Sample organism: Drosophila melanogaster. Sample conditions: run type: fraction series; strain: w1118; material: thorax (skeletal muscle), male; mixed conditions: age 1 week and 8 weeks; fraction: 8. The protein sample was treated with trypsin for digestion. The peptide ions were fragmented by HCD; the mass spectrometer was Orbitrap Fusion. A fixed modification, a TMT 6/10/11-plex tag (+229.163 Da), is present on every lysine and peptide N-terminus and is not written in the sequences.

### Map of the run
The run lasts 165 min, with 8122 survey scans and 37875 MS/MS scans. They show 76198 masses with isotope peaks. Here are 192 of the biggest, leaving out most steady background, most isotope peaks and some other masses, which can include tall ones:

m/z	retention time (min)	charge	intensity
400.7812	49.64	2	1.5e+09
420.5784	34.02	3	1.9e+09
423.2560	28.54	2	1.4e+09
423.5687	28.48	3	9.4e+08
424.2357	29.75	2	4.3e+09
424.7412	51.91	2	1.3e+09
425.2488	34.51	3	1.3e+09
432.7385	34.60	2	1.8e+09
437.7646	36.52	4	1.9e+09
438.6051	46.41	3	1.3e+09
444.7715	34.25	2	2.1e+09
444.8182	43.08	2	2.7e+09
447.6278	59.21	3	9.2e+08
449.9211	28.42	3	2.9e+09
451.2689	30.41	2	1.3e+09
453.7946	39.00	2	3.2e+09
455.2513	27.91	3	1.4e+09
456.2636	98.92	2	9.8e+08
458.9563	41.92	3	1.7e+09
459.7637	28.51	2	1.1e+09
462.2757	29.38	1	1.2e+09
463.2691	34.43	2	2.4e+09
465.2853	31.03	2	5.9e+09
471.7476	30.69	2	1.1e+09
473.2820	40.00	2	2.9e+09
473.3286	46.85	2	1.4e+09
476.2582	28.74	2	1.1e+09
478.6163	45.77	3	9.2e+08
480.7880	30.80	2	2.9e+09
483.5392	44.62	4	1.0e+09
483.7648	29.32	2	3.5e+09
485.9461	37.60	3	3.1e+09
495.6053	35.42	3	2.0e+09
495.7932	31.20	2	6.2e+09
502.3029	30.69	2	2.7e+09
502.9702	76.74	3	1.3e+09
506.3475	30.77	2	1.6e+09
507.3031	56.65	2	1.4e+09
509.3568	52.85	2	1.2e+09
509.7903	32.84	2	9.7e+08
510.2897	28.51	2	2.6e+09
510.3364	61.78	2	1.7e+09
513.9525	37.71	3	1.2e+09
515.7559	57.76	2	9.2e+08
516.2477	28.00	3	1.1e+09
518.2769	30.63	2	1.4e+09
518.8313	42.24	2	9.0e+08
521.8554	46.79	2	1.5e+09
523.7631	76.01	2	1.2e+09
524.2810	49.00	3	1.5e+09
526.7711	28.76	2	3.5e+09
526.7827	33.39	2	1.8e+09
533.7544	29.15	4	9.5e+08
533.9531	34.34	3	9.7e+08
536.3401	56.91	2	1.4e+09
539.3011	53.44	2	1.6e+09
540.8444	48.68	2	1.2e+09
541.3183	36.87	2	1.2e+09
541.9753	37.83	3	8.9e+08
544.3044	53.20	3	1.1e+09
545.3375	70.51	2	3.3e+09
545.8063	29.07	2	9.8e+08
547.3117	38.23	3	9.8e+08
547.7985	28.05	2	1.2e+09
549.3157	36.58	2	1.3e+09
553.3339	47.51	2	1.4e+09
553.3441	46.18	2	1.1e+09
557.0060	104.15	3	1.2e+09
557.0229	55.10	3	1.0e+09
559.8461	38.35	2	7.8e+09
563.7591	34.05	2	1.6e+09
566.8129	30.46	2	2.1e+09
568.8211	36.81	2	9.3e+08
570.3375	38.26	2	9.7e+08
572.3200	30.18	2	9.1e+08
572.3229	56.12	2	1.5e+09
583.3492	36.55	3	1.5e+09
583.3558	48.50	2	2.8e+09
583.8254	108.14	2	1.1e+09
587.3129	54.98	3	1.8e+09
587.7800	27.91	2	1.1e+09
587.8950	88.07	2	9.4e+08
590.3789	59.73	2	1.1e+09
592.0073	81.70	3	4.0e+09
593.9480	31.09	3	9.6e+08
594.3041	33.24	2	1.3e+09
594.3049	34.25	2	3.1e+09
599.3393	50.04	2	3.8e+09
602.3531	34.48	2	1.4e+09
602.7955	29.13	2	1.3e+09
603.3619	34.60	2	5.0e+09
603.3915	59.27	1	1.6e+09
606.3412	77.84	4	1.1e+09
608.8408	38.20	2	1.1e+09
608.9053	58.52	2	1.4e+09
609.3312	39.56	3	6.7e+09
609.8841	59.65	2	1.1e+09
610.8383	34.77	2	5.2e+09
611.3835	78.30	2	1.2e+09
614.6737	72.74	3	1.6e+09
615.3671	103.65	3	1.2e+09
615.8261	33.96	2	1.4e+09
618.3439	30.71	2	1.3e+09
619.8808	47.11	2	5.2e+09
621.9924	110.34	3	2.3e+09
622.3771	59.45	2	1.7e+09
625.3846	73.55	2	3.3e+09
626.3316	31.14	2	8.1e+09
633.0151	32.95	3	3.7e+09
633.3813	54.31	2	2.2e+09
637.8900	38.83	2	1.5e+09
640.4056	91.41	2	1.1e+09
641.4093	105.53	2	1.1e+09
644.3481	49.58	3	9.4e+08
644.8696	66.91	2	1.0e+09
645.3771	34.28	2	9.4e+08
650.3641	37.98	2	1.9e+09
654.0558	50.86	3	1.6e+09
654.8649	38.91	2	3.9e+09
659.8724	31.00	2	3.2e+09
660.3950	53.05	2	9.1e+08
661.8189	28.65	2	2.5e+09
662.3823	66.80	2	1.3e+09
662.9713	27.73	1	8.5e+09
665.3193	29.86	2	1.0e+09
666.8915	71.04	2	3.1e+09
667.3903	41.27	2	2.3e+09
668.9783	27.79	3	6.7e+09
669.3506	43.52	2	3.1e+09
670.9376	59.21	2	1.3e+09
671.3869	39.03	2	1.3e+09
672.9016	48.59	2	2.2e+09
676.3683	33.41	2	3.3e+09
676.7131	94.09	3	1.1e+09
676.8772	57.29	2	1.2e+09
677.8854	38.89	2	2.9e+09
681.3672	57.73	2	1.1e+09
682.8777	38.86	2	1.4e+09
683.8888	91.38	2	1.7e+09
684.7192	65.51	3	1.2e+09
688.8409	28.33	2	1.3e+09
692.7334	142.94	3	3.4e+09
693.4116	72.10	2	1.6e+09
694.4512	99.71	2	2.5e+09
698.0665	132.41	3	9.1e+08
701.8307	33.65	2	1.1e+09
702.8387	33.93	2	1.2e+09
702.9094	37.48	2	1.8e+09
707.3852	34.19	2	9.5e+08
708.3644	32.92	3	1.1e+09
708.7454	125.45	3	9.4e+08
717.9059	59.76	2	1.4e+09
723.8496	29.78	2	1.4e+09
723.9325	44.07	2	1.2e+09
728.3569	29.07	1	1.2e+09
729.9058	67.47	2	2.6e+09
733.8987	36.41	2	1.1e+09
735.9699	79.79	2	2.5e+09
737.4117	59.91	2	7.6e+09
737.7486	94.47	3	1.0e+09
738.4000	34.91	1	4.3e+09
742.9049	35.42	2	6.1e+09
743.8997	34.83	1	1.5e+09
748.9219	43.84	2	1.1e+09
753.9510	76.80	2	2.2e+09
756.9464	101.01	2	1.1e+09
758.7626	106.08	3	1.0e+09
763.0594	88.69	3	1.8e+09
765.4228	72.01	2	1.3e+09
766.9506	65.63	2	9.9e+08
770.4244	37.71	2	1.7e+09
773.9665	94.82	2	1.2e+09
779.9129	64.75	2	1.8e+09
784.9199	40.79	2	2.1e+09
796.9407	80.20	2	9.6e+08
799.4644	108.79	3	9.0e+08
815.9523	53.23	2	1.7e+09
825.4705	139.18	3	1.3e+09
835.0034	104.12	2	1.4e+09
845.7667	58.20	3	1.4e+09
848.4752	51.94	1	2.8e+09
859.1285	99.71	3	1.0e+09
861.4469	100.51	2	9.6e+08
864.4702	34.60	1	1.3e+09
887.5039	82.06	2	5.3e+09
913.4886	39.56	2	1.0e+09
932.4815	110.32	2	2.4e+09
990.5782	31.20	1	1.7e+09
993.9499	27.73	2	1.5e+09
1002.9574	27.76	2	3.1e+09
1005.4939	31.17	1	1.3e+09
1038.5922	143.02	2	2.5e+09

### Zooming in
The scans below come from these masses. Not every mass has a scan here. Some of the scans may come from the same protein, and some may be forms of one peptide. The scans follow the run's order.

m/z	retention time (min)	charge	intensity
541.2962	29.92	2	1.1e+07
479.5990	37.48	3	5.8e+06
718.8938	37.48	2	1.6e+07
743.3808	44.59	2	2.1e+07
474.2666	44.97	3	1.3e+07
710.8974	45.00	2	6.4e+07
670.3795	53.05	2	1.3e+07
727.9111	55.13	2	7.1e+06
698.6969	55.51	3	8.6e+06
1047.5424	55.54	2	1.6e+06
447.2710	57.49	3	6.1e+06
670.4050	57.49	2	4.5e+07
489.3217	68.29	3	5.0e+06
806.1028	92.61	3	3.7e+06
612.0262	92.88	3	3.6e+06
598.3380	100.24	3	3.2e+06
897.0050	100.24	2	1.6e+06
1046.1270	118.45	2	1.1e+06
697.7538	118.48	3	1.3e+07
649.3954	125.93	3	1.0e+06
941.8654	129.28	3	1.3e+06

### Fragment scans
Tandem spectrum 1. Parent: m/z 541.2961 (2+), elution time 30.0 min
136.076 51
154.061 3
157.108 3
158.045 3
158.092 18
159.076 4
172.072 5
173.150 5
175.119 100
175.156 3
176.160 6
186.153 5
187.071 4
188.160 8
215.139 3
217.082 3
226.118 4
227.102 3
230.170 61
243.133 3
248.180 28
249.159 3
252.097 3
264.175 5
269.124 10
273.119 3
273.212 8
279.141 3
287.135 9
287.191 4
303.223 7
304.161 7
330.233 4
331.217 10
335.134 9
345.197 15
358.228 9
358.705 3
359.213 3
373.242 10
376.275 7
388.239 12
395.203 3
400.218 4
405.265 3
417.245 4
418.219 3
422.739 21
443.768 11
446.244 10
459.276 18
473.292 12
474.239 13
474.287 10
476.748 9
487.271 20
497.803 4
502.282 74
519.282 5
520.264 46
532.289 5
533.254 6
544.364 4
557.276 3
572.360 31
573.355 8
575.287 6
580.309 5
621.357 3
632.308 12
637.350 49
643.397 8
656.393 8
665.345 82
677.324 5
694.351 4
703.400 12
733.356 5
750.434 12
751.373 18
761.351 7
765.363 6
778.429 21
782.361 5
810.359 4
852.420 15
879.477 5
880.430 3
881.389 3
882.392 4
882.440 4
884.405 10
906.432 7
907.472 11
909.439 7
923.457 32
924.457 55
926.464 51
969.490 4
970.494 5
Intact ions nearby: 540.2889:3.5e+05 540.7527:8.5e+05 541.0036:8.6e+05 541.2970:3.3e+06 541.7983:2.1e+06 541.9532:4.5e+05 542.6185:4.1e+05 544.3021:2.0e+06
Peak assignments:
| m/z | ion |
|---|---|
| 175.119 | y1 |
| 304.161 | y2 |
| 417.245 | y3 |
| 580.309 | y4 |
| 694.351 | y5 |
| 751.373 | y6 |
| 331.217 | b1 |
| 388.239 | b2 |
| 502.282 | b3 |
| 665.345 | b4 |
| 778.429 | b5 |
| 907.472 | b6 |
| 157.108 | y1-H2O |
| 158.092 | y1-NH3 |
| 287.135 | y2-NH3 |
| 400.218 | y3-NH3 |
| 677.324 | y5-NH3 |
| 733.356 | y6-H2O |
| 303.223 | a1 |
| 474.287 | a3 |
| 637.350 | a4 |
| 750.434 | a5 |
| 879.477 | a6 |
| 532.289 | prec-H2O^2 |
| 335.134 | int GNY |
| 136.076 | imm Y |
| 230.170 | whole tag |
ID: TGNYIER (confidence 99%)

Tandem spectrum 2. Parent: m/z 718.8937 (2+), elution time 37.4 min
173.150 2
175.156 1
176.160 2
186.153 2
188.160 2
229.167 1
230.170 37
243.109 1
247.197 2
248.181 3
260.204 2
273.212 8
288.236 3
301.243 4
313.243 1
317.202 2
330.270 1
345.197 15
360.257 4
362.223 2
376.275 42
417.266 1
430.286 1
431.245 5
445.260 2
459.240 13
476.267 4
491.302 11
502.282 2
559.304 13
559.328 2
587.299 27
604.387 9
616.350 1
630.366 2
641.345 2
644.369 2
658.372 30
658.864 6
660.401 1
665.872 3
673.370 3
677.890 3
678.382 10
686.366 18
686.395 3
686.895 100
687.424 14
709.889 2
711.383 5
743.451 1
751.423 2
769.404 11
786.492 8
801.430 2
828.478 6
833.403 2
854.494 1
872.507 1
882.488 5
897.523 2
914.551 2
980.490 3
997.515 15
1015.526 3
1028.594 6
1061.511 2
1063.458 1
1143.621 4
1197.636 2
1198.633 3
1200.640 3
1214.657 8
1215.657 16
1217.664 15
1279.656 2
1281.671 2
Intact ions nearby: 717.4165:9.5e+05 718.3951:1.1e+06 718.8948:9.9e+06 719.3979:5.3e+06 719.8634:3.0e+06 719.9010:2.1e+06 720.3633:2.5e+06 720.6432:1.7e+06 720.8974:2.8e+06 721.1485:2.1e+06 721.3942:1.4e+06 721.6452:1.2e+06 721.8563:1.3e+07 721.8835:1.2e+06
Peak assignments:
| m/z | ion |
|---|---|
| 376.275 | y1 |
| 491.302 | y2 |
| 604.387 | y3 |
| 751.423 | y4 |
| 345.197 | b1 |
| 459.240 | b2 |
| 587.299 | b3 |
| 686.366 | b4 |
| 833.403 | b5 |
| 1061.511 | b7 |
| 687.424 | y4-CH4SO |
| 786.492 | y5-CH4SO |
| 914.551 | y6-CH4SO |
| 1028.594 | y7-CH4SO |
| 769.404 | b5-CH4SO |
| 882.488 | b6-CH4SO |
| 997.515 | b7-CH4SO |
| 317.202 | a1 |
| 431.245 | a2 |
| 559.304 | a3 |
| 658.372 | a4 |
| 686.895 | prec-CH4SO^2 |
| 709.889 | prec-H2O^2 |
| 230.170 | whole tag |
ID: DNQVM[Oxidation]IDK (confidence 99%)

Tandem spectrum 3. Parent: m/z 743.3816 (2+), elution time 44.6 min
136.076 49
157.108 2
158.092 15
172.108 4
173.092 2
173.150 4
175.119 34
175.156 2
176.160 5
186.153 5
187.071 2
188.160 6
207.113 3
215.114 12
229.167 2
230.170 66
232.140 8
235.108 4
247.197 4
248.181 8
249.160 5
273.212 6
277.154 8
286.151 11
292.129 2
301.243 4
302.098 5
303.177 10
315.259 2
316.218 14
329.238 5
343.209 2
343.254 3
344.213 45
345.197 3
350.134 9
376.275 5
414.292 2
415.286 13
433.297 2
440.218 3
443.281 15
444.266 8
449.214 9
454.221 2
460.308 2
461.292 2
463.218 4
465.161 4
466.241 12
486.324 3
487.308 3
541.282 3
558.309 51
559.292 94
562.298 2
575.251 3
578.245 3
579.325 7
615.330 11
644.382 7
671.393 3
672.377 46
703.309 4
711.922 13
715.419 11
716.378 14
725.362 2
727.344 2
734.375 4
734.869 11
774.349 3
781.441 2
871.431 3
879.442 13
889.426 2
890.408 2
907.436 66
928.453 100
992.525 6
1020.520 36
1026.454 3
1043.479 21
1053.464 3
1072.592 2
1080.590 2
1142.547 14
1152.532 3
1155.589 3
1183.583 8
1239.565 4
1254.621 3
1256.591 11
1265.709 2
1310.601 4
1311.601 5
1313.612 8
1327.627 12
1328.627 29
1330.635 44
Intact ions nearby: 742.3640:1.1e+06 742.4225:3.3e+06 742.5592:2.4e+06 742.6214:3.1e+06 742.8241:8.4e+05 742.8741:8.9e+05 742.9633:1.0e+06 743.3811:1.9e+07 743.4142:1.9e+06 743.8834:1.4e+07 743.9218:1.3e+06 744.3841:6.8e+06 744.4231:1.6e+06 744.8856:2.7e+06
Peak assignments:
| m/z | ion |
|---|---|
| 175.119 | y1 |
| 232.140 | y2 |
| 303.177 | y3 |
| 466.241 | y4 |
| 579.325 | y5 |
| 871.431 | y7 |
| 928.453 | y8 |
| 1043.479 | y9 |
| 1142.547 | y10 |
| 344.213 | b1 |
| 443.281 | b2 |
| 558.309 | b3 |
| 615.330 | b4 |
| 907.436 | b6 |
| 1020.520 | b7 |
| 1183.583 | b8 |
| 1254.621 | b9 |
| 157.108 | y1-H2O |
| 158.092 | y1-NH3 |
| 215.114 | y2-NH3 |
| 286.151 | y3-NH3 |
| 449.214 | y4-NH3 |
| 562.298 | y5-NH3 |
| 725.362 | y6-NH3 |
| 1026.454 | y9-NH3 |
| 541.282 | b3-NH3 |
| 727.344 | b5-NH3 |
| 889.426 | b6-H2O |
| 890.408 | b6-NH3 |
| 316.218 | a1 |
| 415.286 | a2 |
| 879.442 | a6 |
| 992.525 | a7 |
| 1155.589 | a8 |
| 734.375 | prec-H2O^2 |
| 734.869 | prec-NH3^2 |
| 187.071 | int GE |
| 207.113 | int YA-CO |
| 235.108 | int YA |
| 249.160 | int YL-CO |
| 277.154 | int YL |
| 292.129 | int YAG |
| 302.098 | int DGE |
| 350.134 | int GEY |
| 440.218 | int YLY |
| 463.218 | int GEYL |
| 465.161 | int DGEY |
| 136.076 | imm Y |
| 230.170 | whole tag |
ID: NVDGEYLYAGR (confidence 99%)

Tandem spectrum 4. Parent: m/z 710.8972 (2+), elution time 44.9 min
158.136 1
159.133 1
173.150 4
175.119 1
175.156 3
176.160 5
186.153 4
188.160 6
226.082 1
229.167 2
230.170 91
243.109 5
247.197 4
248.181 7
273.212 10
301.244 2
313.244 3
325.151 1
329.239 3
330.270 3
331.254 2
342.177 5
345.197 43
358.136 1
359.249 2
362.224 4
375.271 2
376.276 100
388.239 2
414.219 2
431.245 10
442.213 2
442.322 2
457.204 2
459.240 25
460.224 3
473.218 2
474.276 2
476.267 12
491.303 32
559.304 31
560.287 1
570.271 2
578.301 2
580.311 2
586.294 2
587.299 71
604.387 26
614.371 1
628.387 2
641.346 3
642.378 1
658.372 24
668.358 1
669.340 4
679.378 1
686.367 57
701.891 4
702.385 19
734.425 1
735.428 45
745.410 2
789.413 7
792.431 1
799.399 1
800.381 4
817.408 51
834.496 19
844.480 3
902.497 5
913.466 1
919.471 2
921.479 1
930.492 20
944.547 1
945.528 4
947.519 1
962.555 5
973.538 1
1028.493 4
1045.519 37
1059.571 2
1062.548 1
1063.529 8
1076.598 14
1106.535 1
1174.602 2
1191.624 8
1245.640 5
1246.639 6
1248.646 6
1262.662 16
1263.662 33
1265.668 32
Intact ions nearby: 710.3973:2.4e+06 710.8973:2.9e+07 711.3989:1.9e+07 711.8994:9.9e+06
Compared with scan 2, the neutral mass is about 15.99 Da lighter. The peaks in common include scan 2's b1, b2, b3, b4, y1, y2 and y3. Moved by the same mass: that scan's b5 to 817.408, b7 to 1045.519, y4 to 735.428.
Peak assignments:
| m/z | ion |
|---|---|
| 376.276 | y1 |
| 491.303 | y2 |
| 604.387 | y3 |
| 735.428 | y4 |
| 834.496 | y5 |
| 962.555 | y6 |
| 1076.598 | y7 |
| 345.197 | b1 |
| 459.240 | b2 |
| 587.299 | b3 |
| 686.367 | b4 |
| 817.408 | b5 |
| 930.492 | b6 |
| 1045.519 | b7 |
| 359.249 | y1-NH3 |
| 474.276 | y2-NH3 |
| 944.547 | y6-H2O |
| 945.528 | y6-NH3 |
| 1059.571 | y7-NH3 |
| 442.213 | b2-NH3 |
| 570.271 | b3-NH3 |
| 668.358 | b4-H2O |
| 669.340 | b4-NH3 |
| 799.399 | b5-H2O |
| 800.381 | b5-NH3 |
| 913.466 | b6-NH3 |
| 1028.493 | b7-NH3 |
| 431.245 | a2 |
| 559.304 | a3 |
| 658.372 | a4 |
| 789.413 | a5 |
| 902.497 | a6 |
| 701.891 | prec-H2O^2 |
| 702.385 | prec-NH3^2 |
| 243.109 | int NQ |
| 342.177 | int NQV |
| 473.218 | int NQVM |
| 230.170 | whole tag |
ID: DNQVMIDK (confidence 99%)

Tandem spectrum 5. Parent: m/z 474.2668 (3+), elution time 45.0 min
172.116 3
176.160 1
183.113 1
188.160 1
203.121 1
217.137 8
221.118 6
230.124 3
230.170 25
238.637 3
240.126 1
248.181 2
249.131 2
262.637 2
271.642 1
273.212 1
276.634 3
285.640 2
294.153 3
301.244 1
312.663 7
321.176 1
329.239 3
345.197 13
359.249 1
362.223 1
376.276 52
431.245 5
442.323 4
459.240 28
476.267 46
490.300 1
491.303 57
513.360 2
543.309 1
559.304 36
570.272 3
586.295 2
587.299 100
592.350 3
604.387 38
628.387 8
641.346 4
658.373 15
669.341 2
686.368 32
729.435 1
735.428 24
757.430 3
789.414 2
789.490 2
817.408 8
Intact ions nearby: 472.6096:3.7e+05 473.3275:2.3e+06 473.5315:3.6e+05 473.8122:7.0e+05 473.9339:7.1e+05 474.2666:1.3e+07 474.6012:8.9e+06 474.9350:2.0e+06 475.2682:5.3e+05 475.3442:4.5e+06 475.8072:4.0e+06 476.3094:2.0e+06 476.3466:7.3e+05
Same neutral mass as scan 4, at another charge and at about the same time. The peaks in common include that scan's b2, b3, b4, b5, y1, y2, y3 and y4.
Peak assignments:
| m/z | ion |
|---|---|
| 376.276 | y1 |
| 491.303 | y2 |
| 604.387 | y3 |
| 735.428 | y4 |
| 345.197 | b1 |
| 459.240 | b2 |
| 587.299 | b3 |
| 686.368 | b4 |
| 817.408 | b5 |
| 359.249 | y1-NH3 |
| 570.272 | b3-NH3 |
| 669.341 | b4-NH3 |
| 431.245 | a2 |
| 559.304 | a3 |
| 658.373 | a4 |
| 789.414 | a5 |
| 230.170 | whole tag |
ID: DNQVMIDK (confidence 99%)

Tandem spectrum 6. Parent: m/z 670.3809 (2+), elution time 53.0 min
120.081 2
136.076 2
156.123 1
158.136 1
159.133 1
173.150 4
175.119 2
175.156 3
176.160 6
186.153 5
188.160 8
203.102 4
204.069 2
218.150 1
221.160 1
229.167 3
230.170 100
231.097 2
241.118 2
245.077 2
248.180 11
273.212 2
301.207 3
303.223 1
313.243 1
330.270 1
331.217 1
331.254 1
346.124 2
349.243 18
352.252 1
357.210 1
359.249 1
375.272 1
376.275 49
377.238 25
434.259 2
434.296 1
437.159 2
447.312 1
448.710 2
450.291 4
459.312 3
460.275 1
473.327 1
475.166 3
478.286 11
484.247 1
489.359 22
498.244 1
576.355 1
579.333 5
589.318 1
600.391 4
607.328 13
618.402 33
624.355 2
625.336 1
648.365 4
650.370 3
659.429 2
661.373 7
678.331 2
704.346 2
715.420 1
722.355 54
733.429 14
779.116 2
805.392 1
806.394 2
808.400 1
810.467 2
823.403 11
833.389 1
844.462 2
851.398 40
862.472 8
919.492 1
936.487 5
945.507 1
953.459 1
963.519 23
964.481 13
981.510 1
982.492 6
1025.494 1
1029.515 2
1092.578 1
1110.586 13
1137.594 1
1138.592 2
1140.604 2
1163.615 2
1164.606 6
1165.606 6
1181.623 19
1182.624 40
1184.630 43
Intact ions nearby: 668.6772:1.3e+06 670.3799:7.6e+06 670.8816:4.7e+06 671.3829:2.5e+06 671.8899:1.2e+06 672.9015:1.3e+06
Peak assignments:
| m/z | ion |
|---|---|
| 376.275 | y1 |
| 489.359 | y2 |
| 618.402 | y3 |
| 733.429 | y4 |
| 862.472 | y5 |
| 963.519 | y6 |
| 377.238 | b1 |
| 478.286 | b2 |
| 607.328 | b3 |
| 722.355 | b4 |
| 851.398 | b5 |
| 964.481 | b6 |
| 359.249 | y1-NH3 |
| 600.391 | y3-H2O |
| 715.420 | y4-H2O |
| 844.462 | y5-H2O |
| 945.507 | y6-H2O |
| 460.275 | b2-H2O |
| 589.318 | b3-H2O |
| 704.346 | b4-H2O |
| 833.389 | b5-H2O |
| 349.243 | a1 |
| 450.291 | a2 |
| 579.333 | a3 |
| 823.403 | a5 |
| 936.487 | a6 |
| 661.373 | prec-H2O^2 |
| 203.102 | int TE-CO |
| 231.097 | int TE |
| 245.077 | int ED |
| 346.124 | int TED |
| 475.166 | int TEDE |
| 120.081 | imm F |
| 230.170 | whole tag |
ID: FTEDEIK (confidence 99%)

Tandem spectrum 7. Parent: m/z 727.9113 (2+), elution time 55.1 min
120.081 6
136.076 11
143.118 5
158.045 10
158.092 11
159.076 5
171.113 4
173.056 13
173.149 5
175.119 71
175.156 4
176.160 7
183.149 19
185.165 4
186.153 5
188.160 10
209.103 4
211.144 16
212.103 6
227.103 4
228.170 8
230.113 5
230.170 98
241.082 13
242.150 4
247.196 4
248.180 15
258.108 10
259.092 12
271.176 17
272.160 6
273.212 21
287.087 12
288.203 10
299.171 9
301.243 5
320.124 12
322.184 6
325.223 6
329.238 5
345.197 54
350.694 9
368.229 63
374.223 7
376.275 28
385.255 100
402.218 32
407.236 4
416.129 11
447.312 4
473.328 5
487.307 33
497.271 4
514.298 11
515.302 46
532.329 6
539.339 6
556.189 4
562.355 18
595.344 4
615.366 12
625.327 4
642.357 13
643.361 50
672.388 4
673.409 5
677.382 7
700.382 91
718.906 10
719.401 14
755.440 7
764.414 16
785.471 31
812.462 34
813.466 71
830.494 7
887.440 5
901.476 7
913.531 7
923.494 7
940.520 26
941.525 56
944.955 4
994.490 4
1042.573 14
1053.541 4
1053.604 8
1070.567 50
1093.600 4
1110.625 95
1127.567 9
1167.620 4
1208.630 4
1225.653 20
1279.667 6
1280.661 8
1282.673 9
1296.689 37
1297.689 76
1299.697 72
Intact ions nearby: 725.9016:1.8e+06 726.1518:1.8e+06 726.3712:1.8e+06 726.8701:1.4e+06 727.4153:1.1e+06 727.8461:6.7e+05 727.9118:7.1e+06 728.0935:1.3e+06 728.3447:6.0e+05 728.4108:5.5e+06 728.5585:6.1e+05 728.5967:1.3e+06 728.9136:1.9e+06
Peak assignments:
| m/z | ion |
|---|---|
| 175.119 | y1 |
| 288.203 | y2 |
| 385.255 | y3 |
| 514.298 | y4 |
| 642.357 | y5 |
| 755.440 | y6 |
| 812.462 | y7 |
| 940.520 | y8 |
| 1053.604 | y9 |
| 1110.625 | y10 |
| 345.197 | b1 |
| 402.218 | b2 |
| 515.302 | b3 |
| 643.361 | b4 |
| 700.382 | b5 |
| 813.466 | b6 |
| 941.525 | b7 |
| 1070.567 | b8 |
| 1167.620 | b9 |
| 158.092 | y1-NH3 |
| 271.176 | y2-NH3 |
| 368.229 | y3-NH3 |
| 497.271 | y4-NH3 |
| 625.327 | y5-NH3 |
| 923.494 | y8-NH3 |
| 1093.600 | y10-NH3 |
| 1053.541 | b8-NH3 |
| 374.223 | a2 |
| 487.307 | a3 |
| 615.366 | a4 |
| 672.388 | a5 |
| 785.471 | a6 |
| 913.531 | a7 |
| 1042.573 | a8 |
| 718.906 | prec-H2O^2 |
| 719.401 | prec-NH3^2 |
| 143.118 | int GL-CO |
| 171.113 | int GL |
| 183.149 | int PL-CO |
| 211.144 | int PL |
| 227.103 | int EP |
| 230.113 | int QE-CO |
| 242.150 | int LQ |
| 258.108 | int QE |
| 299.171 | int GLQ |
| 230.170 | whole tag |
ID: DGLQGIQEPLR (confidence 99%)

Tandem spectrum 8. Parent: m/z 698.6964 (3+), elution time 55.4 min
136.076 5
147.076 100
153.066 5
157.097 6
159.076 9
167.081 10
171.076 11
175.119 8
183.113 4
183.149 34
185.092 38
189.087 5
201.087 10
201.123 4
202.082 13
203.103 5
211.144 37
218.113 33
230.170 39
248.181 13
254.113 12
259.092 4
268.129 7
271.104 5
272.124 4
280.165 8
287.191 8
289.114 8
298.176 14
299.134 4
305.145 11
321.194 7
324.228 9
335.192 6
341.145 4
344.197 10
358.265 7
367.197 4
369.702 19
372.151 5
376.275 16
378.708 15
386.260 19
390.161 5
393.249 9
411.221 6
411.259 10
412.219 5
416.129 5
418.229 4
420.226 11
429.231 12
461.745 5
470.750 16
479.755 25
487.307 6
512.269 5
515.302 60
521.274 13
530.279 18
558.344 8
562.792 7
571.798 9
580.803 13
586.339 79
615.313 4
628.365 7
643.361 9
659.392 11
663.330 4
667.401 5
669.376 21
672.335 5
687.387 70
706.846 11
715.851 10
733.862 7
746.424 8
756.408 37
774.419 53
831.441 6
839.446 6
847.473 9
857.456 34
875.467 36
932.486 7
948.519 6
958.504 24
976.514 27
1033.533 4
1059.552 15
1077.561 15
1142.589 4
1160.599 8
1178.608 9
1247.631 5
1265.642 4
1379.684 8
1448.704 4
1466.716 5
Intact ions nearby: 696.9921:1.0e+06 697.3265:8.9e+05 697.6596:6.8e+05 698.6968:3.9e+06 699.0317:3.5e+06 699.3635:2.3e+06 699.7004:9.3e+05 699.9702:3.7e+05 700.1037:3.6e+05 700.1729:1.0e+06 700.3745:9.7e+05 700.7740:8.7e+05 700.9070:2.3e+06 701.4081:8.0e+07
Peak assignments:
| m/z | ion |
|---|---|
| 147.076 | y1 |
| 218.113 | y2 |
| 305.145 | y3 |
| 418.229 | y4 |
| 628.365 | y6 |
| 287.191 | b1 |
| 386.260 | b2 |
| 515.302 | b3 |
| 586.339 | b4 |
| 687.387 | b5 |
| 774.419 | b6 |
| 875.467 | b7 |
| 976.514 | b8 |
| 1077.561 | b9 |
| 1178.608 | b10 |
| 1265.642 | b11 |
| 1379.684 | b12 |
| 1466.716 | b13 |
| 201.087 | y2-NH3 |
| 669.376 | b5-H2O |
| 756.408 | b6-H2O |
| 857.456 | b7-H2O |
| 958.504 | b8-H2O |
| 1059.552 | b9-H2O |
| 1160.599 | b10-H2O |
| 1247.631 | b11-H2O |
| 1448.704 | b13-H2O |
| 358.265 | a2 |
| 487.307 | a3 |
| 558.344 | a4 |
| 659.392 | a5 |
| 746.424 | a6 |
| 847.473 | a7 |
| 948.519 | a8 |
| 157.097 | int SP-CO |
| 159.076 | int SA |
| 167.081 | int SP-H2O |
| 171.076 | int TS-H2O |
| 183.113 | int IS-H2O |
| 183.149 | int PL-CO |
| 185.092 | int SP |
| 189.087 | int TS |
| 201.123 | int IS |
| 202.082 | int SN |
| 203.103 | int TT |
| 211.144 | int PL |
| 271.104 | int SNS-H2O |
| 280.165 | int SPL-H2O |
| 289.114 | int SNS |
| 298.176 | int SPL |
| 299.134 | int NSP |
| 324.228 | int PLI |
| 390.161 | int TSNS |
| 411.259 | int SPLI |
| 412.219 | int NSPL |
| 230.170 | whole tag |
ID: GVEATSTTTTSNSPLISAQ (confidence 99%)

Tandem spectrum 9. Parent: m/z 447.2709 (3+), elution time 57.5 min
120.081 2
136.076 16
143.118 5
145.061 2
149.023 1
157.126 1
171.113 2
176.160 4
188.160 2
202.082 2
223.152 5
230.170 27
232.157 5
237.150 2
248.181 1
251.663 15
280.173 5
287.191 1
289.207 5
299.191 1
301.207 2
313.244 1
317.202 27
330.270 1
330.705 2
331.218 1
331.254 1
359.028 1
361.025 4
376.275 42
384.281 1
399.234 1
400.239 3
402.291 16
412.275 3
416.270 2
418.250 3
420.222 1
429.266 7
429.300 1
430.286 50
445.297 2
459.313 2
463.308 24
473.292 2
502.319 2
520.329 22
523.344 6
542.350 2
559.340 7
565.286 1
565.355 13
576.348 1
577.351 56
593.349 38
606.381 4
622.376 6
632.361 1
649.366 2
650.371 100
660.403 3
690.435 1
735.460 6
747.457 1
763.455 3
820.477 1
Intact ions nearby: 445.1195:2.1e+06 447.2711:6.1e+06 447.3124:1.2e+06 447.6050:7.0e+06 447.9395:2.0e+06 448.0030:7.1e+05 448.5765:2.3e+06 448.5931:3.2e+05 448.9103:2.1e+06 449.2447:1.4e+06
Peak assignments:
| m/z | ion |
|---|---|
| 376.275 | y1 |
| 463.308 | y2 |
| 232.157 | y2^2 |
| 520.329 | y3 |
| 577.351 | y4 |
| 690.435 | y5 |
| 747.457 | y6 |
| 317.202 | b1 |
| 430.286 | b2 |
| 593.349 | b3 |
| 650.371 | b4 |
| 763.455 | b5 |
| 820.477 | b6 |
| 445.297 | y2-H2O |
| 223.152 | y2-H2O^2 |
| 502.319 | y3-H2O |
| 251.663 | y3-H2O^2 |
| 559.340 | y4-H2O |
| 280.173 | y4-H2O^2 |
| 412.275 | b2-H2O |
| 632.361 | b4-H2O |
| 289.207 | a1 |
| 402.291 | a2 |
| 565.355 | a3 |
| 622.376 | a4 |
| 735.460 | a5 |
| 143.118 | int GL-CO |
| 145.061 | int GS |
| 171.113 | int GL |
| 202.082 | int GGS |
| 136.076 | imm Y |
| 230.170 | whole tag |
ID: SLYGLGGSK (confidence 99%)

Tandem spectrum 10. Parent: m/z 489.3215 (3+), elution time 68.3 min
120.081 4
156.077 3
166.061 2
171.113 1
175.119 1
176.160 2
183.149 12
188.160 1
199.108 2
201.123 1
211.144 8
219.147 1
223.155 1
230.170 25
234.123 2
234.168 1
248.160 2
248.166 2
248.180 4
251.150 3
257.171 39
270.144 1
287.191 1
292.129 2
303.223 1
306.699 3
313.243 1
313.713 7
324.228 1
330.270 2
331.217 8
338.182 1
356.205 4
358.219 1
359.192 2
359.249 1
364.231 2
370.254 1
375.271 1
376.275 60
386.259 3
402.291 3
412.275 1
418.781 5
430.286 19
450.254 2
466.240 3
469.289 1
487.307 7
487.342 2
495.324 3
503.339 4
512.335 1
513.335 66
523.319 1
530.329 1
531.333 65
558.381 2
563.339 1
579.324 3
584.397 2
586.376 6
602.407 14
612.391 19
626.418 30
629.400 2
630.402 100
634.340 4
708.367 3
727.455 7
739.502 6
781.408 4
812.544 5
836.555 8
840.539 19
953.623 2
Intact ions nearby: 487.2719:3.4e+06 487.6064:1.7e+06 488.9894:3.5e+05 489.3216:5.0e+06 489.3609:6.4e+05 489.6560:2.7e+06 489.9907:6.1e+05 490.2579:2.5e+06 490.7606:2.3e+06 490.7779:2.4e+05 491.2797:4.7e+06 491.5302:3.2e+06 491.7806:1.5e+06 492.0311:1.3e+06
Peak assignments:
| m/z | ion |
|---|---|
| 376.275 | y1 |
| 513.335 | y2 |
| 257.171 | y2^2 |
| 626.418 | y3 |
| 313.713 | y3^2 |
| 739.502 | y4 |
| 370.254 | y4^2 |
| 836.555 | y5 |
| 418.781 | y5^2 |
| 331.217 | b1 |
| 430.286 | b2 |
| 531.333 | b3 |
| 630.402 | b4 |
| 727.455 | b5 |
| 840.539 | b6 |
| 953.623 | b7 |
| 359.249 | y1-NH3 |
| 495.324 | y2-H2O |
| 412.275 | b2-H2O |
| 612.391 | b4-H2O |
| 303.223 | a1 |
| 402.291 | a2 |
| 503.339 | a3 |
| 602.407 | a4 |
| 812.544 | a6 |
| 183.149 | int PI-CO |
| 201.123 | int VT |
| 211.144 | int PI |
| 223.155 | int IH-CO |
| 251.150 | int IH |
| 324.228 | int PII |
| 364.231 | int IIH |
| 230.170 | whole tag |
ID: TVTVPIIHK (confidence 99%)

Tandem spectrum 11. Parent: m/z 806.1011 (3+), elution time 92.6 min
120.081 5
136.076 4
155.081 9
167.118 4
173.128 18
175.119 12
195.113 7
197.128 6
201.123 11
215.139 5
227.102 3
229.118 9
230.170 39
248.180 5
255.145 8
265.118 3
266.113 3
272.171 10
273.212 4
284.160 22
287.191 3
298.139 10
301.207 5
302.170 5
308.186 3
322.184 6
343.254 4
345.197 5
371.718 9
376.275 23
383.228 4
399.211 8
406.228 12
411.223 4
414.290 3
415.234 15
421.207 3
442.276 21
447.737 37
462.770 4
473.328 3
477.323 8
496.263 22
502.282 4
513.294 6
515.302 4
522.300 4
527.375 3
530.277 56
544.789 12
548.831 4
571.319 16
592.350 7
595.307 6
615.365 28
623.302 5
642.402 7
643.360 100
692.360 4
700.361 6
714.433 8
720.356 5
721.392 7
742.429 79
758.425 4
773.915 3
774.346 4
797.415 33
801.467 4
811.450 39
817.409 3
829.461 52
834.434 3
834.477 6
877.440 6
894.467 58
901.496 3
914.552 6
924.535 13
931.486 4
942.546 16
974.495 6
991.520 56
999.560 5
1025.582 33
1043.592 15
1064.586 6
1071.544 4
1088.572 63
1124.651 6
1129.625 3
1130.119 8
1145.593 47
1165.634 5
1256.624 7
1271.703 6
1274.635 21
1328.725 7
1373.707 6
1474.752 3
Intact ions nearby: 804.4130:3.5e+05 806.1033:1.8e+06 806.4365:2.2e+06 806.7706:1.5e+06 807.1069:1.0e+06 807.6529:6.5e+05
Peak assignments:
| m/z | ion |
|---|---|
| 175.119 | y1 |
| 272.171 | y2 |
| 442.276 | y4 |
| 571.319 | y5 |
| 700.361 | y6 |
| 797.415 | y7 |
| 399.211 | y7^2 |
| 894.467 | y8 |
| 447.737 | y8^2 |
| 991.520 | y9 |
| 496.263 | y9^2 |
| 1088.572 | y10 |
| 544.789 | y10^2 |
| 1145.593 | y11 |
| 1274.635 | y12 |
| 1373.707 | y13 |
| 1474.752 | y14 |
| 287.191 | b1 |
| 530.277 | b3 |
| 643.360 | b4 |
| 742.429 | b5 |
| 829.461 | b6 |
| 942.546 | b7 |
| 1043.592 | b8 |
| 1271.703 | b10 |
| 1328.725 | b11 |
| 255.145 | y2-NH3 |
| 877.440 | y8-NH3 |
| 974.495 | y9-NH3 |
| 1071.544 | y10-NH3 |
| 1256.624 | y12-H2O |
| 811.450 | b6-H2O |
| 924.535 | b7-H2O |
| 1025.582 | b8-H2O |
| 1124.651 | b9-H2O |
| 502.282 | a3 |
| 615.365 | a4 |
| 714.433 | a5 |
| 801.467 | a6 |
| 914.552 | a7 |
| 155.081 | int GP |
| 167.118 | int PP-CO |
| 173.128 | int SL-CO |
| 195.113 | int PP |
| 197.128 | int LT-H2O |
| 201.123 | int SL |
| 215.139 | int LT |
| 227.102 | int PE |
| 229.118 | int VE |
| 284.160 | int SLT-H2O |
| 302.170 | int SLT |
| 421.207 | int PPPE |
| 623.302 | int PPEEGL |
| 230.170 | whole tag |
ID: GENIVSLTVEGPPPPEEGLPR (confidence 99%)

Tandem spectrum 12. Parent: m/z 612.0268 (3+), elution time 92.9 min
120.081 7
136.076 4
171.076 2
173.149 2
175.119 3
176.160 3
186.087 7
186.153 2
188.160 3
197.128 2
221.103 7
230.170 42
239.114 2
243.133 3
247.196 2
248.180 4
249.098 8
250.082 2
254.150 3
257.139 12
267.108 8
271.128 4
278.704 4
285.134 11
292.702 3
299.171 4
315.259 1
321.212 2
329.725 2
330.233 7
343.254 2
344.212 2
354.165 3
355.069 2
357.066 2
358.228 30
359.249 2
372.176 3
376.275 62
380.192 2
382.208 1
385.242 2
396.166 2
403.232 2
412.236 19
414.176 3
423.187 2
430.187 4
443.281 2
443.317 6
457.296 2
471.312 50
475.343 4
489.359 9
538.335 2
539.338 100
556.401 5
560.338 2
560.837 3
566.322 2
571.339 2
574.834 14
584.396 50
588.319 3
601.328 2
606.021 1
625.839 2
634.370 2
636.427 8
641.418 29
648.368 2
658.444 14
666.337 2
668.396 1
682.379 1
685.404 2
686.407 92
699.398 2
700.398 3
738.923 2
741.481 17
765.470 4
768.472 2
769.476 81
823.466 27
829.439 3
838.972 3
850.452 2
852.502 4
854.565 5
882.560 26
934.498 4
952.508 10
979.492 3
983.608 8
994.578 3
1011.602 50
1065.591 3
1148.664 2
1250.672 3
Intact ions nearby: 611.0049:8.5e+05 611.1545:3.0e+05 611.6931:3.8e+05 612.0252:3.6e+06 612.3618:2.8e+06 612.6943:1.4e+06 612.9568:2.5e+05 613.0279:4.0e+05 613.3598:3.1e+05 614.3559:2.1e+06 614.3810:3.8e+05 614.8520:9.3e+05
Peak assignments:
| m/z | ion |
|---|---|
| 376.275 | y1 |
| 539.338 | y2 |
| 686.407 | y3 |
| 823.466 | y4 |
| 412.236 | y4^2 |
| 952.508 | y5 |
| 1065.591 | y6 |
| 1250.672 | y8 |
| 625.839 | y8^2 |
| 682.379 | y9^2 |
| 738.923 | y10^2 |
| 358.228 | b1 |
| 471.312 | b2 |
| 584.396 | b3 |
| 641.418 | b4 |
| 769.476 | b5 |
| 882.560 | b6 |
| 1011.602 | b7 |
| 1148.664 | b8 |
| 574.834 | b8^2 |
| 648.368 | b9^2 |
| 359.249 | y1-NH3 |
| 668.396 | y3-H2O |
| 934.498 | y5-H2O |
| 588.319 | y7-H2O^2 |
| 994.578 | b7-NH3 |
| 566.322 | b8-NH3^2 |
| 330.233 | a1 |
| 443.317 | a2 |
| 556.401 | a3 |
| 741.481 | a5 |
| 854.565 | a6 |
| 983.608 | a7 |
| 606.021 | prec-H2O^3 |
| 186.087 | int GQ |
| 239.114 | int EH-CO |
| 243.133 | int LE |
| 249.098 | int EH-H2O |
| 257.139 | int HF-CO |
| 267.108 | int EH |
| 285.134 | int HF |
| 299.171 | int IGQ |
| 380.192 | int LEH |
| 396.166 | int EHF-H2O |
| 414.176 | int EHF |
| 120.081 | imm F |
| 136.076 | imm Y |
| 230.170 | whole tag |
ID: QLIGQLEHFYK (confidence 99%)

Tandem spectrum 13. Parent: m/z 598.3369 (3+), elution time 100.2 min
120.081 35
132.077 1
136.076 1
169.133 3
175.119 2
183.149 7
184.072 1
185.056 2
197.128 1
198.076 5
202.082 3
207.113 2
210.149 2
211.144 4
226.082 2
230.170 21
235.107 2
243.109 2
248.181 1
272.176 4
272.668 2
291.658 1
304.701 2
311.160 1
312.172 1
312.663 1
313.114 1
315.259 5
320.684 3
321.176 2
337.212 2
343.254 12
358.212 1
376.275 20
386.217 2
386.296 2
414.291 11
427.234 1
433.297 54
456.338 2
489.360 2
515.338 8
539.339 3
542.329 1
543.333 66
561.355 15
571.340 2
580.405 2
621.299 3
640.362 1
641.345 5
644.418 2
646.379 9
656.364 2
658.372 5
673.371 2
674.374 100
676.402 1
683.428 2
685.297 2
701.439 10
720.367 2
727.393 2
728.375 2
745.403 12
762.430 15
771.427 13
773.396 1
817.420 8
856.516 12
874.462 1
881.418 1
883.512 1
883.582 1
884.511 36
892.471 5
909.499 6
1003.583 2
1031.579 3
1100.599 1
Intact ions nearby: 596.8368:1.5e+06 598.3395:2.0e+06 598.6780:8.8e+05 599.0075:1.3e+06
Peak assignments:
| m/z | ion |
|---|---|
| 376.275 | y1 |
| 433.297 | y2 |
| 561.355 | y3 |
| 762.430 | y5 |
| 909.499 | y6 |
| 343.254 | b1 |
| 414.291 | b2 |
| 543.333 | b3 |
| 674.374 | b4 |
| 771.427 | b5 |
| 884.511 | b6 |
| 1031.579 | b7 |
| 272.668 | y3-NH3^2 |
| 658.372 | y4-NH3 |
| 745.403 | y5-NH3 |
| 892.471 | y6-NH3 |
| 656.364 | b4-H2O |
| 1100.599 | b8-H2O |
| 315.259 | a1 |
| 386.296 | a2 |
| 515.338 | a3 |
| 646.379 | a4 |
| 856.516 | a6 |
| 1003.583 | a7 |
| 183.149 | int PL-CO |
| 184.072 | int SN-H2O |
| 202.082 | int SN |
| 207.113 | int FS-CO |
| 211.144 | int PL |
| 235.107 | int FS |
| 243.109 | int NQ |
| 358.212 | int PLF |
| 120.081 | imm F |
| 230.170 | whole tag |
ID: LAEMPLFSNQGK (confidence 99%)

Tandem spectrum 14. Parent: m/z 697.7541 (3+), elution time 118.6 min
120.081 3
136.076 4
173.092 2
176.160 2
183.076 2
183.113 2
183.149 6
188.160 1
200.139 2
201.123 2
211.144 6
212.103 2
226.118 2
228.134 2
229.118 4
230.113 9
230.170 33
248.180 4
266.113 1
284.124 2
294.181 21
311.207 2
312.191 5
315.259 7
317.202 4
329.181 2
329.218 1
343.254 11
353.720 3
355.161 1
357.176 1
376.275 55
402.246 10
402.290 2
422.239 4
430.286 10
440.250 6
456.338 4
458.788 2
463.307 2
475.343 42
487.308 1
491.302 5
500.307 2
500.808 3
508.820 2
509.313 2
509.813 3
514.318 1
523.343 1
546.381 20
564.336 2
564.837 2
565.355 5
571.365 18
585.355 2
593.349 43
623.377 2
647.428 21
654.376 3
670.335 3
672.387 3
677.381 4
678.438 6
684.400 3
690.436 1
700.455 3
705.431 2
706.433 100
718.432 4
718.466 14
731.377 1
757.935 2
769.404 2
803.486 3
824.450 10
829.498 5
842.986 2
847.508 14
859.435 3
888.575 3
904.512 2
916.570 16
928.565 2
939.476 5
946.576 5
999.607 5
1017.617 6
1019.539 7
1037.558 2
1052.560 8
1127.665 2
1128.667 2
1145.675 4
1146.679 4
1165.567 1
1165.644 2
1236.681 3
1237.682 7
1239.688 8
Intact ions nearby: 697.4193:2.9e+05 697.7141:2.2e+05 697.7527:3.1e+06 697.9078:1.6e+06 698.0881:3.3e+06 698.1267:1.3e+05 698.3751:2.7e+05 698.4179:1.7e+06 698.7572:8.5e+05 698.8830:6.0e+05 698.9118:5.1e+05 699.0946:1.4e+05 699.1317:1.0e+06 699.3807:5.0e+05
Peak assignments:
| m/z | ion |
|---|---|
| 376.275 | y1 |
| 475.343 | y2 |
| 546.381 | y3 |
| 647.428 | y4 |
| 718.466 | y5 |
| 847.508 | y6 |
| 946.576 | y7 |
| 500.307 | y12^3 |
| 317.202 | b1 |
| 430.286 | b2 |
| 593.349 | b3 |
| 706.433 | b4 |
| 803.486 | b5 |
| 916.570 | b6 |
| 1017.617 | b7 |
| 1145.675 | b8 |
| 700.455 | y5-H2O |
| 829.498 | y6-H2O |
| 928.565 | y7-H2O |
| 999.607 | b7-H2O |
| 1127.665 | b8-H2O |
| 402.290 | a2 |
| 565.355 | a3 |
| 678.438 | a4 |
| 888.575 | a6 |
| 173.092 | int AT |
| 183.149 | int LP-CO |
| 200.139 | int QV-CO |
| 201.123 | int VE-CO |
| 211.144 | int LP |
| 212.103 | int TQ-H2O |
| 228.134 | int QV |
| 229.118 | int VE |
| 230.113 | int TQ |
| 294.181 | int PLT-H2O |
| 312.191 | int PLT |
| 329.181 | int TQV |
| 357.176 | int QVE |
| 440.250 | int PLTQ |
| 136.076 | imm Y |
| 230.170 | whole tag |
| 1128.667 | b8-H2O isotope |
| 1146.679 | b8 isotope |
ID: SLYLPLTQVEATAVK (confidence 99%)

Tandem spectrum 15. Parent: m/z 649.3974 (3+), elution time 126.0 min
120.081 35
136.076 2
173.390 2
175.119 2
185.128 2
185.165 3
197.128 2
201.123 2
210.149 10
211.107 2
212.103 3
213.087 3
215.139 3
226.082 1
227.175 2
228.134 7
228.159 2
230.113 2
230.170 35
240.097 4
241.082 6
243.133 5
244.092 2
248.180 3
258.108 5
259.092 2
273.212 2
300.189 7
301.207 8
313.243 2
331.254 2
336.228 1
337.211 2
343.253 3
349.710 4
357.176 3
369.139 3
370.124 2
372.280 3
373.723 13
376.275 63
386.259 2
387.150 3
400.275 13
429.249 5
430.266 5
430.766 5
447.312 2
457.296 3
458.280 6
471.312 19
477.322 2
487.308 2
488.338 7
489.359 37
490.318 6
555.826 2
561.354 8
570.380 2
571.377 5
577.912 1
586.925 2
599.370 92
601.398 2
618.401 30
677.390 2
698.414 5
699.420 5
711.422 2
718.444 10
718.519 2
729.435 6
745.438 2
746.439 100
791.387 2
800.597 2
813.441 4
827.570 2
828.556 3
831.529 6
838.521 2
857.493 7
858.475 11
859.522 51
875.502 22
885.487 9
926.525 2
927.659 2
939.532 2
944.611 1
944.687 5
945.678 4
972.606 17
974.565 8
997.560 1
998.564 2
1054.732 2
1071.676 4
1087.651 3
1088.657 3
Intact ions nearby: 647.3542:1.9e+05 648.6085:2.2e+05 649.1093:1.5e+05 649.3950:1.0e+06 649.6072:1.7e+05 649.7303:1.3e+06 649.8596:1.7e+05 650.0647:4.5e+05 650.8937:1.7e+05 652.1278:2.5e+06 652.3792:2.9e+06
Peak assignments:
| m/z | ion |
|---|---|
| 376.275 | y1 |
| 489.359 | y2 |
| 618.401 | y3 |
| 875.502 | y5 |
| 974.565 | y6 |
| 1087.651 | y7 |
| 301.207 | b1 |
| 400.275 | b2 |
| 471.312 | b3 |
| 599.370 | b4 |
| 746.439 | b5 |
| 859.522 | b6 |
| 972.606 | b7 |
| 1071.676 | b8 |
| 729.435 | y4-H2O |
| 857.493 | y5-H2O |
| 858.475 | y5-NH3 |
| 429.249 | y5-H2O^2 |
| 273.212 | a1 |
| 372.280 | a2 |
| 571.377 | a4 |
| 718.444 | a5 |
| 831.529 | a6 |
| 944.611 | a7 |
| 215.139 | int EL-CO |
| 227.175 | int LL |
| 228.134 | int VQ |
| 230.113 | int QE-CO |
| 240.097 | int QE-H2O |
| 241.082 | int EE-H2O |
| 243.133 | int EL |
| 258.108 | int QE |
| 259.092 | int EE |
| 357.176 | int VQE |
| 369.139 | int QEE-H2O |
| 387.150 | int QEE |
| 120.081 | imm F |
| 230.170 | whole tag |
| 1088.657 | y7 isotope |
ID: AVAQFLLVQEELK (confidence 99%)

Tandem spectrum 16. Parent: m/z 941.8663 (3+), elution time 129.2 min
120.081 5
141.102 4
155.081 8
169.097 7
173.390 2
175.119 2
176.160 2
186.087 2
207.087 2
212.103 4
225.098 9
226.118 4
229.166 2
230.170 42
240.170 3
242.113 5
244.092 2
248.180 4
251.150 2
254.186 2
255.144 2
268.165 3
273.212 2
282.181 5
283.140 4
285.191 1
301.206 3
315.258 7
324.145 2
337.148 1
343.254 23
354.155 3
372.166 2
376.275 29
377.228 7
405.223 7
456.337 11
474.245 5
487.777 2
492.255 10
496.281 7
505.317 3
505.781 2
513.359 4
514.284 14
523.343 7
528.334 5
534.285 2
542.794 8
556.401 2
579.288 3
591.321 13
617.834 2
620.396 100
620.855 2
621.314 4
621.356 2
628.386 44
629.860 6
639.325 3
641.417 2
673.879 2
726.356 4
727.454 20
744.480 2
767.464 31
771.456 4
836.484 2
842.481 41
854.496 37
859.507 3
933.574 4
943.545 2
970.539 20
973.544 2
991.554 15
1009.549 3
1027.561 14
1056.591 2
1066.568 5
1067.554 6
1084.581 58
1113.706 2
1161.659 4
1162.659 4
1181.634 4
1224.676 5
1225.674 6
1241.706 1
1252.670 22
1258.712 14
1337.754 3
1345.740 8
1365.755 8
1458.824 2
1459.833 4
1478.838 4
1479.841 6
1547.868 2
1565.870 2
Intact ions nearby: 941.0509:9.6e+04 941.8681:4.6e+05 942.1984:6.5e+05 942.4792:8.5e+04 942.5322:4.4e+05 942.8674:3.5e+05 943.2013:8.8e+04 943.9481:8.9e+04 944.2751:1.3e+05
Peak assignments:
| m/z | ion |
|---|---|
| 376.275 | y1 |
| 523.343 | y2 |
| 620.396 | y3 |
| 767.464 | y4 |
| 854.496 | y5 |
| 991.554 | y6 |
| 496.281 | y6^2 |
| 1161.659 | y8 |
| 1258.712 | y9 |
| 629.860 | y9^2 |
| 1345.740 | y10 |
| 1458.824 | y11 |
| 343.254 | b1 |
| 456.337 | b2 |
| 513.359 | b3 |
| 628.386 | b4 |
| 727.454 | b5 |
| 842.481 | b6 |
| 970.539 | b7 |
| 1027.561 | b8 |
| 1084.581 | b9 |
| 1181.634 | b10 |
| 1252.670 | b11 |
| 1365.755 | b12 |
| 1478.838 | b13 |
| 1565.870 | b14 |
| 836.484 | y5-H2O |
| 973.544 | y6-H2O |
| 620.855 | y9-H2O^2 |
| 1009.549 | b8-H2O |
| 1066.568 | b9-H2O |
| 1067.554 | b9-NH3 |
| 1547.868 | b14-H2O |
| 315.258 | a1 |
| 1056.591 | a9 |
| 1224.676 | a11 |
| 1337.754 | a12 |
| 141.102 | int PA-CO |
| 155.081 | int GP |
| 169.097 | int PA |
| 186.087 | int QG |
| 207.087 | int HS-H2O |
| 212.103 | int GGP |
| 225.098 | int HS |
| 226.118 | int GPA |
| 242.113 | int SPG |
| 244.092 | int DQ |
| 251.150 | int IH |
| 268.165 | int PGI |
| 282.181 | int PAI |
| 283.140 | int GGPA |
| 354.155 | int HSF-H2O |
| 372.166 | int HSF |
| 405.223 | int PGIH |
| 492.255 | int PGIHS |
| 639.325 | int PGIHSF |
| 120.081 | imm F |
| 230.170 | whole tag |
| 621.356 | y9-H2O^2 isotope |
| 1162.659 | y8 isotope |
| 1225.674 | a11 isotope |
| 1479.841 | b13 isotope |
ID: LLGDVDQGGPAILSPGIHSFPFK (confidence 99%)

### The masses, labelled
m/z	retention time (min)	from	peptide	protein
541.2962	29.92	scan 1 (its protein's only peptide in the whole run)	TGNYIER	Rab19 (rests on one peptide)
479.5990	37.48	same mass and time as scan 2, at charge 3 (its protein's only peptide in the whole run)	DNQVM[Oxidation]IDK	Bis(5'-nucleosyl)-tetraphosphatase [asymmetrical] (Q4V6G5) (rests on one peptide)
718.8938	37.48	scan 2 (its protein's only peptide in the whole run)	DNQVM[Oxidation]IDK	Bis(5'-nucleosyl)-tetraphosphatase [asymmetrical] (Q4V6G5) (rests on one peptide)
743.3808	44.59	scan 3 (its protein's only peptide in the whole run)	NVDGEYLYAGR	LP03183p (D9PTS0) (rests on one peptide)
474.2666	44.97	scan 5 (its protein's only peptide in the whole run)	DNQVMIDK	Bis(5'-nucleosyl)-tetraphosphatase [asymmetrical] (Q4V6G5) (rests on one peptide)
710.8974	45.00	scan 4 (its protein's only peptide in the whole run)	DNQVMIDK	Bis(5'-nucleosyl)-tetraphosphatase [asymmetrical] (Q4V6G5) (rests on one peptide)
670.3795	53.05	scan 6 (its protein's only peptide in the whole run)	FTEDEIK	Uncharacterized protein, isoform A (Q8IR92) (rests on one peptide)
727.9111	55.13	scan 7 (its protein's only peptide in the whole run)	DGLQGIQEPLR	FI04032p (B8A3W3) (rests on one peptide)
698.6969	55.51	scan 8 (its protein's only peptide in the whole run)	GVEATSTTTTSNSPLISAQ	betaggt-I (rests on one peptide)
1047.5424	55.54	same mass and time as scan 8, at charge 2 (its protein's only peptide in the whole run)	GVEATSTTTTSNSPLISAQ	betaggt-I (rests on one peptide)
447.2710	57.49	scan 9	SLYGLGGSK	KRT6A of Homo sapiens (or a close relative), a contaminant
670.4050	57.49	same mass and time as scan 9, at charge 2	SLYGLGGSK	KRT6A of Homo sapiens (or a close relative), a contaminant
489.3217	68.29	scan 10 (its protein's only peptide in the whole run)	TVTVPIIHK	CG11037-PA (C0MIV0) (rests on one peptide)
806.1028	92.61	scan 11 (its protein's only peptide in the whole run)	GENIVSLTVEGPPPPEEGLPR	SmB (rests on one peptide)
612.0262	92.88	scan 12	QLIGQLEHFYK	didum
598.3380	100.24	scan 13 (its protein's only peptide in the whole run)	LAEMPLFSNQGK	Dcr-2 (rests on one peptide)
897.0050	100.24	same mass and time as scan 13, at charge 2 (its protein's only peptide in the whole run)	LAEMPLFSNQGK	Dcr-2 (rests on one peptide)
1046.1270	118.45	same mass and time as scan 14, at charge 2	SLYLPLTQVEATAVK	poe
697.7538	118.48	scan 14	SLYLPLTQVEATAVK	poe
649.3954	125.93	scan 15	AVAQFLLVQEELK	didum
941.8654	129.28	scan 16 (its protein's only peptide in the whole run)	LLGDVDQGGPAILSPGIHSFPFK	Vdup1 (rests on one peptide)

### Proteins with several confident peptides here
- Scans 12 and 15: 2 peptides of Dilute class unconventional myosin, isoform C (didum, A1Z6Z8). These scans cover residues 1354-1366 and 1606-1616 of its 1800 residues.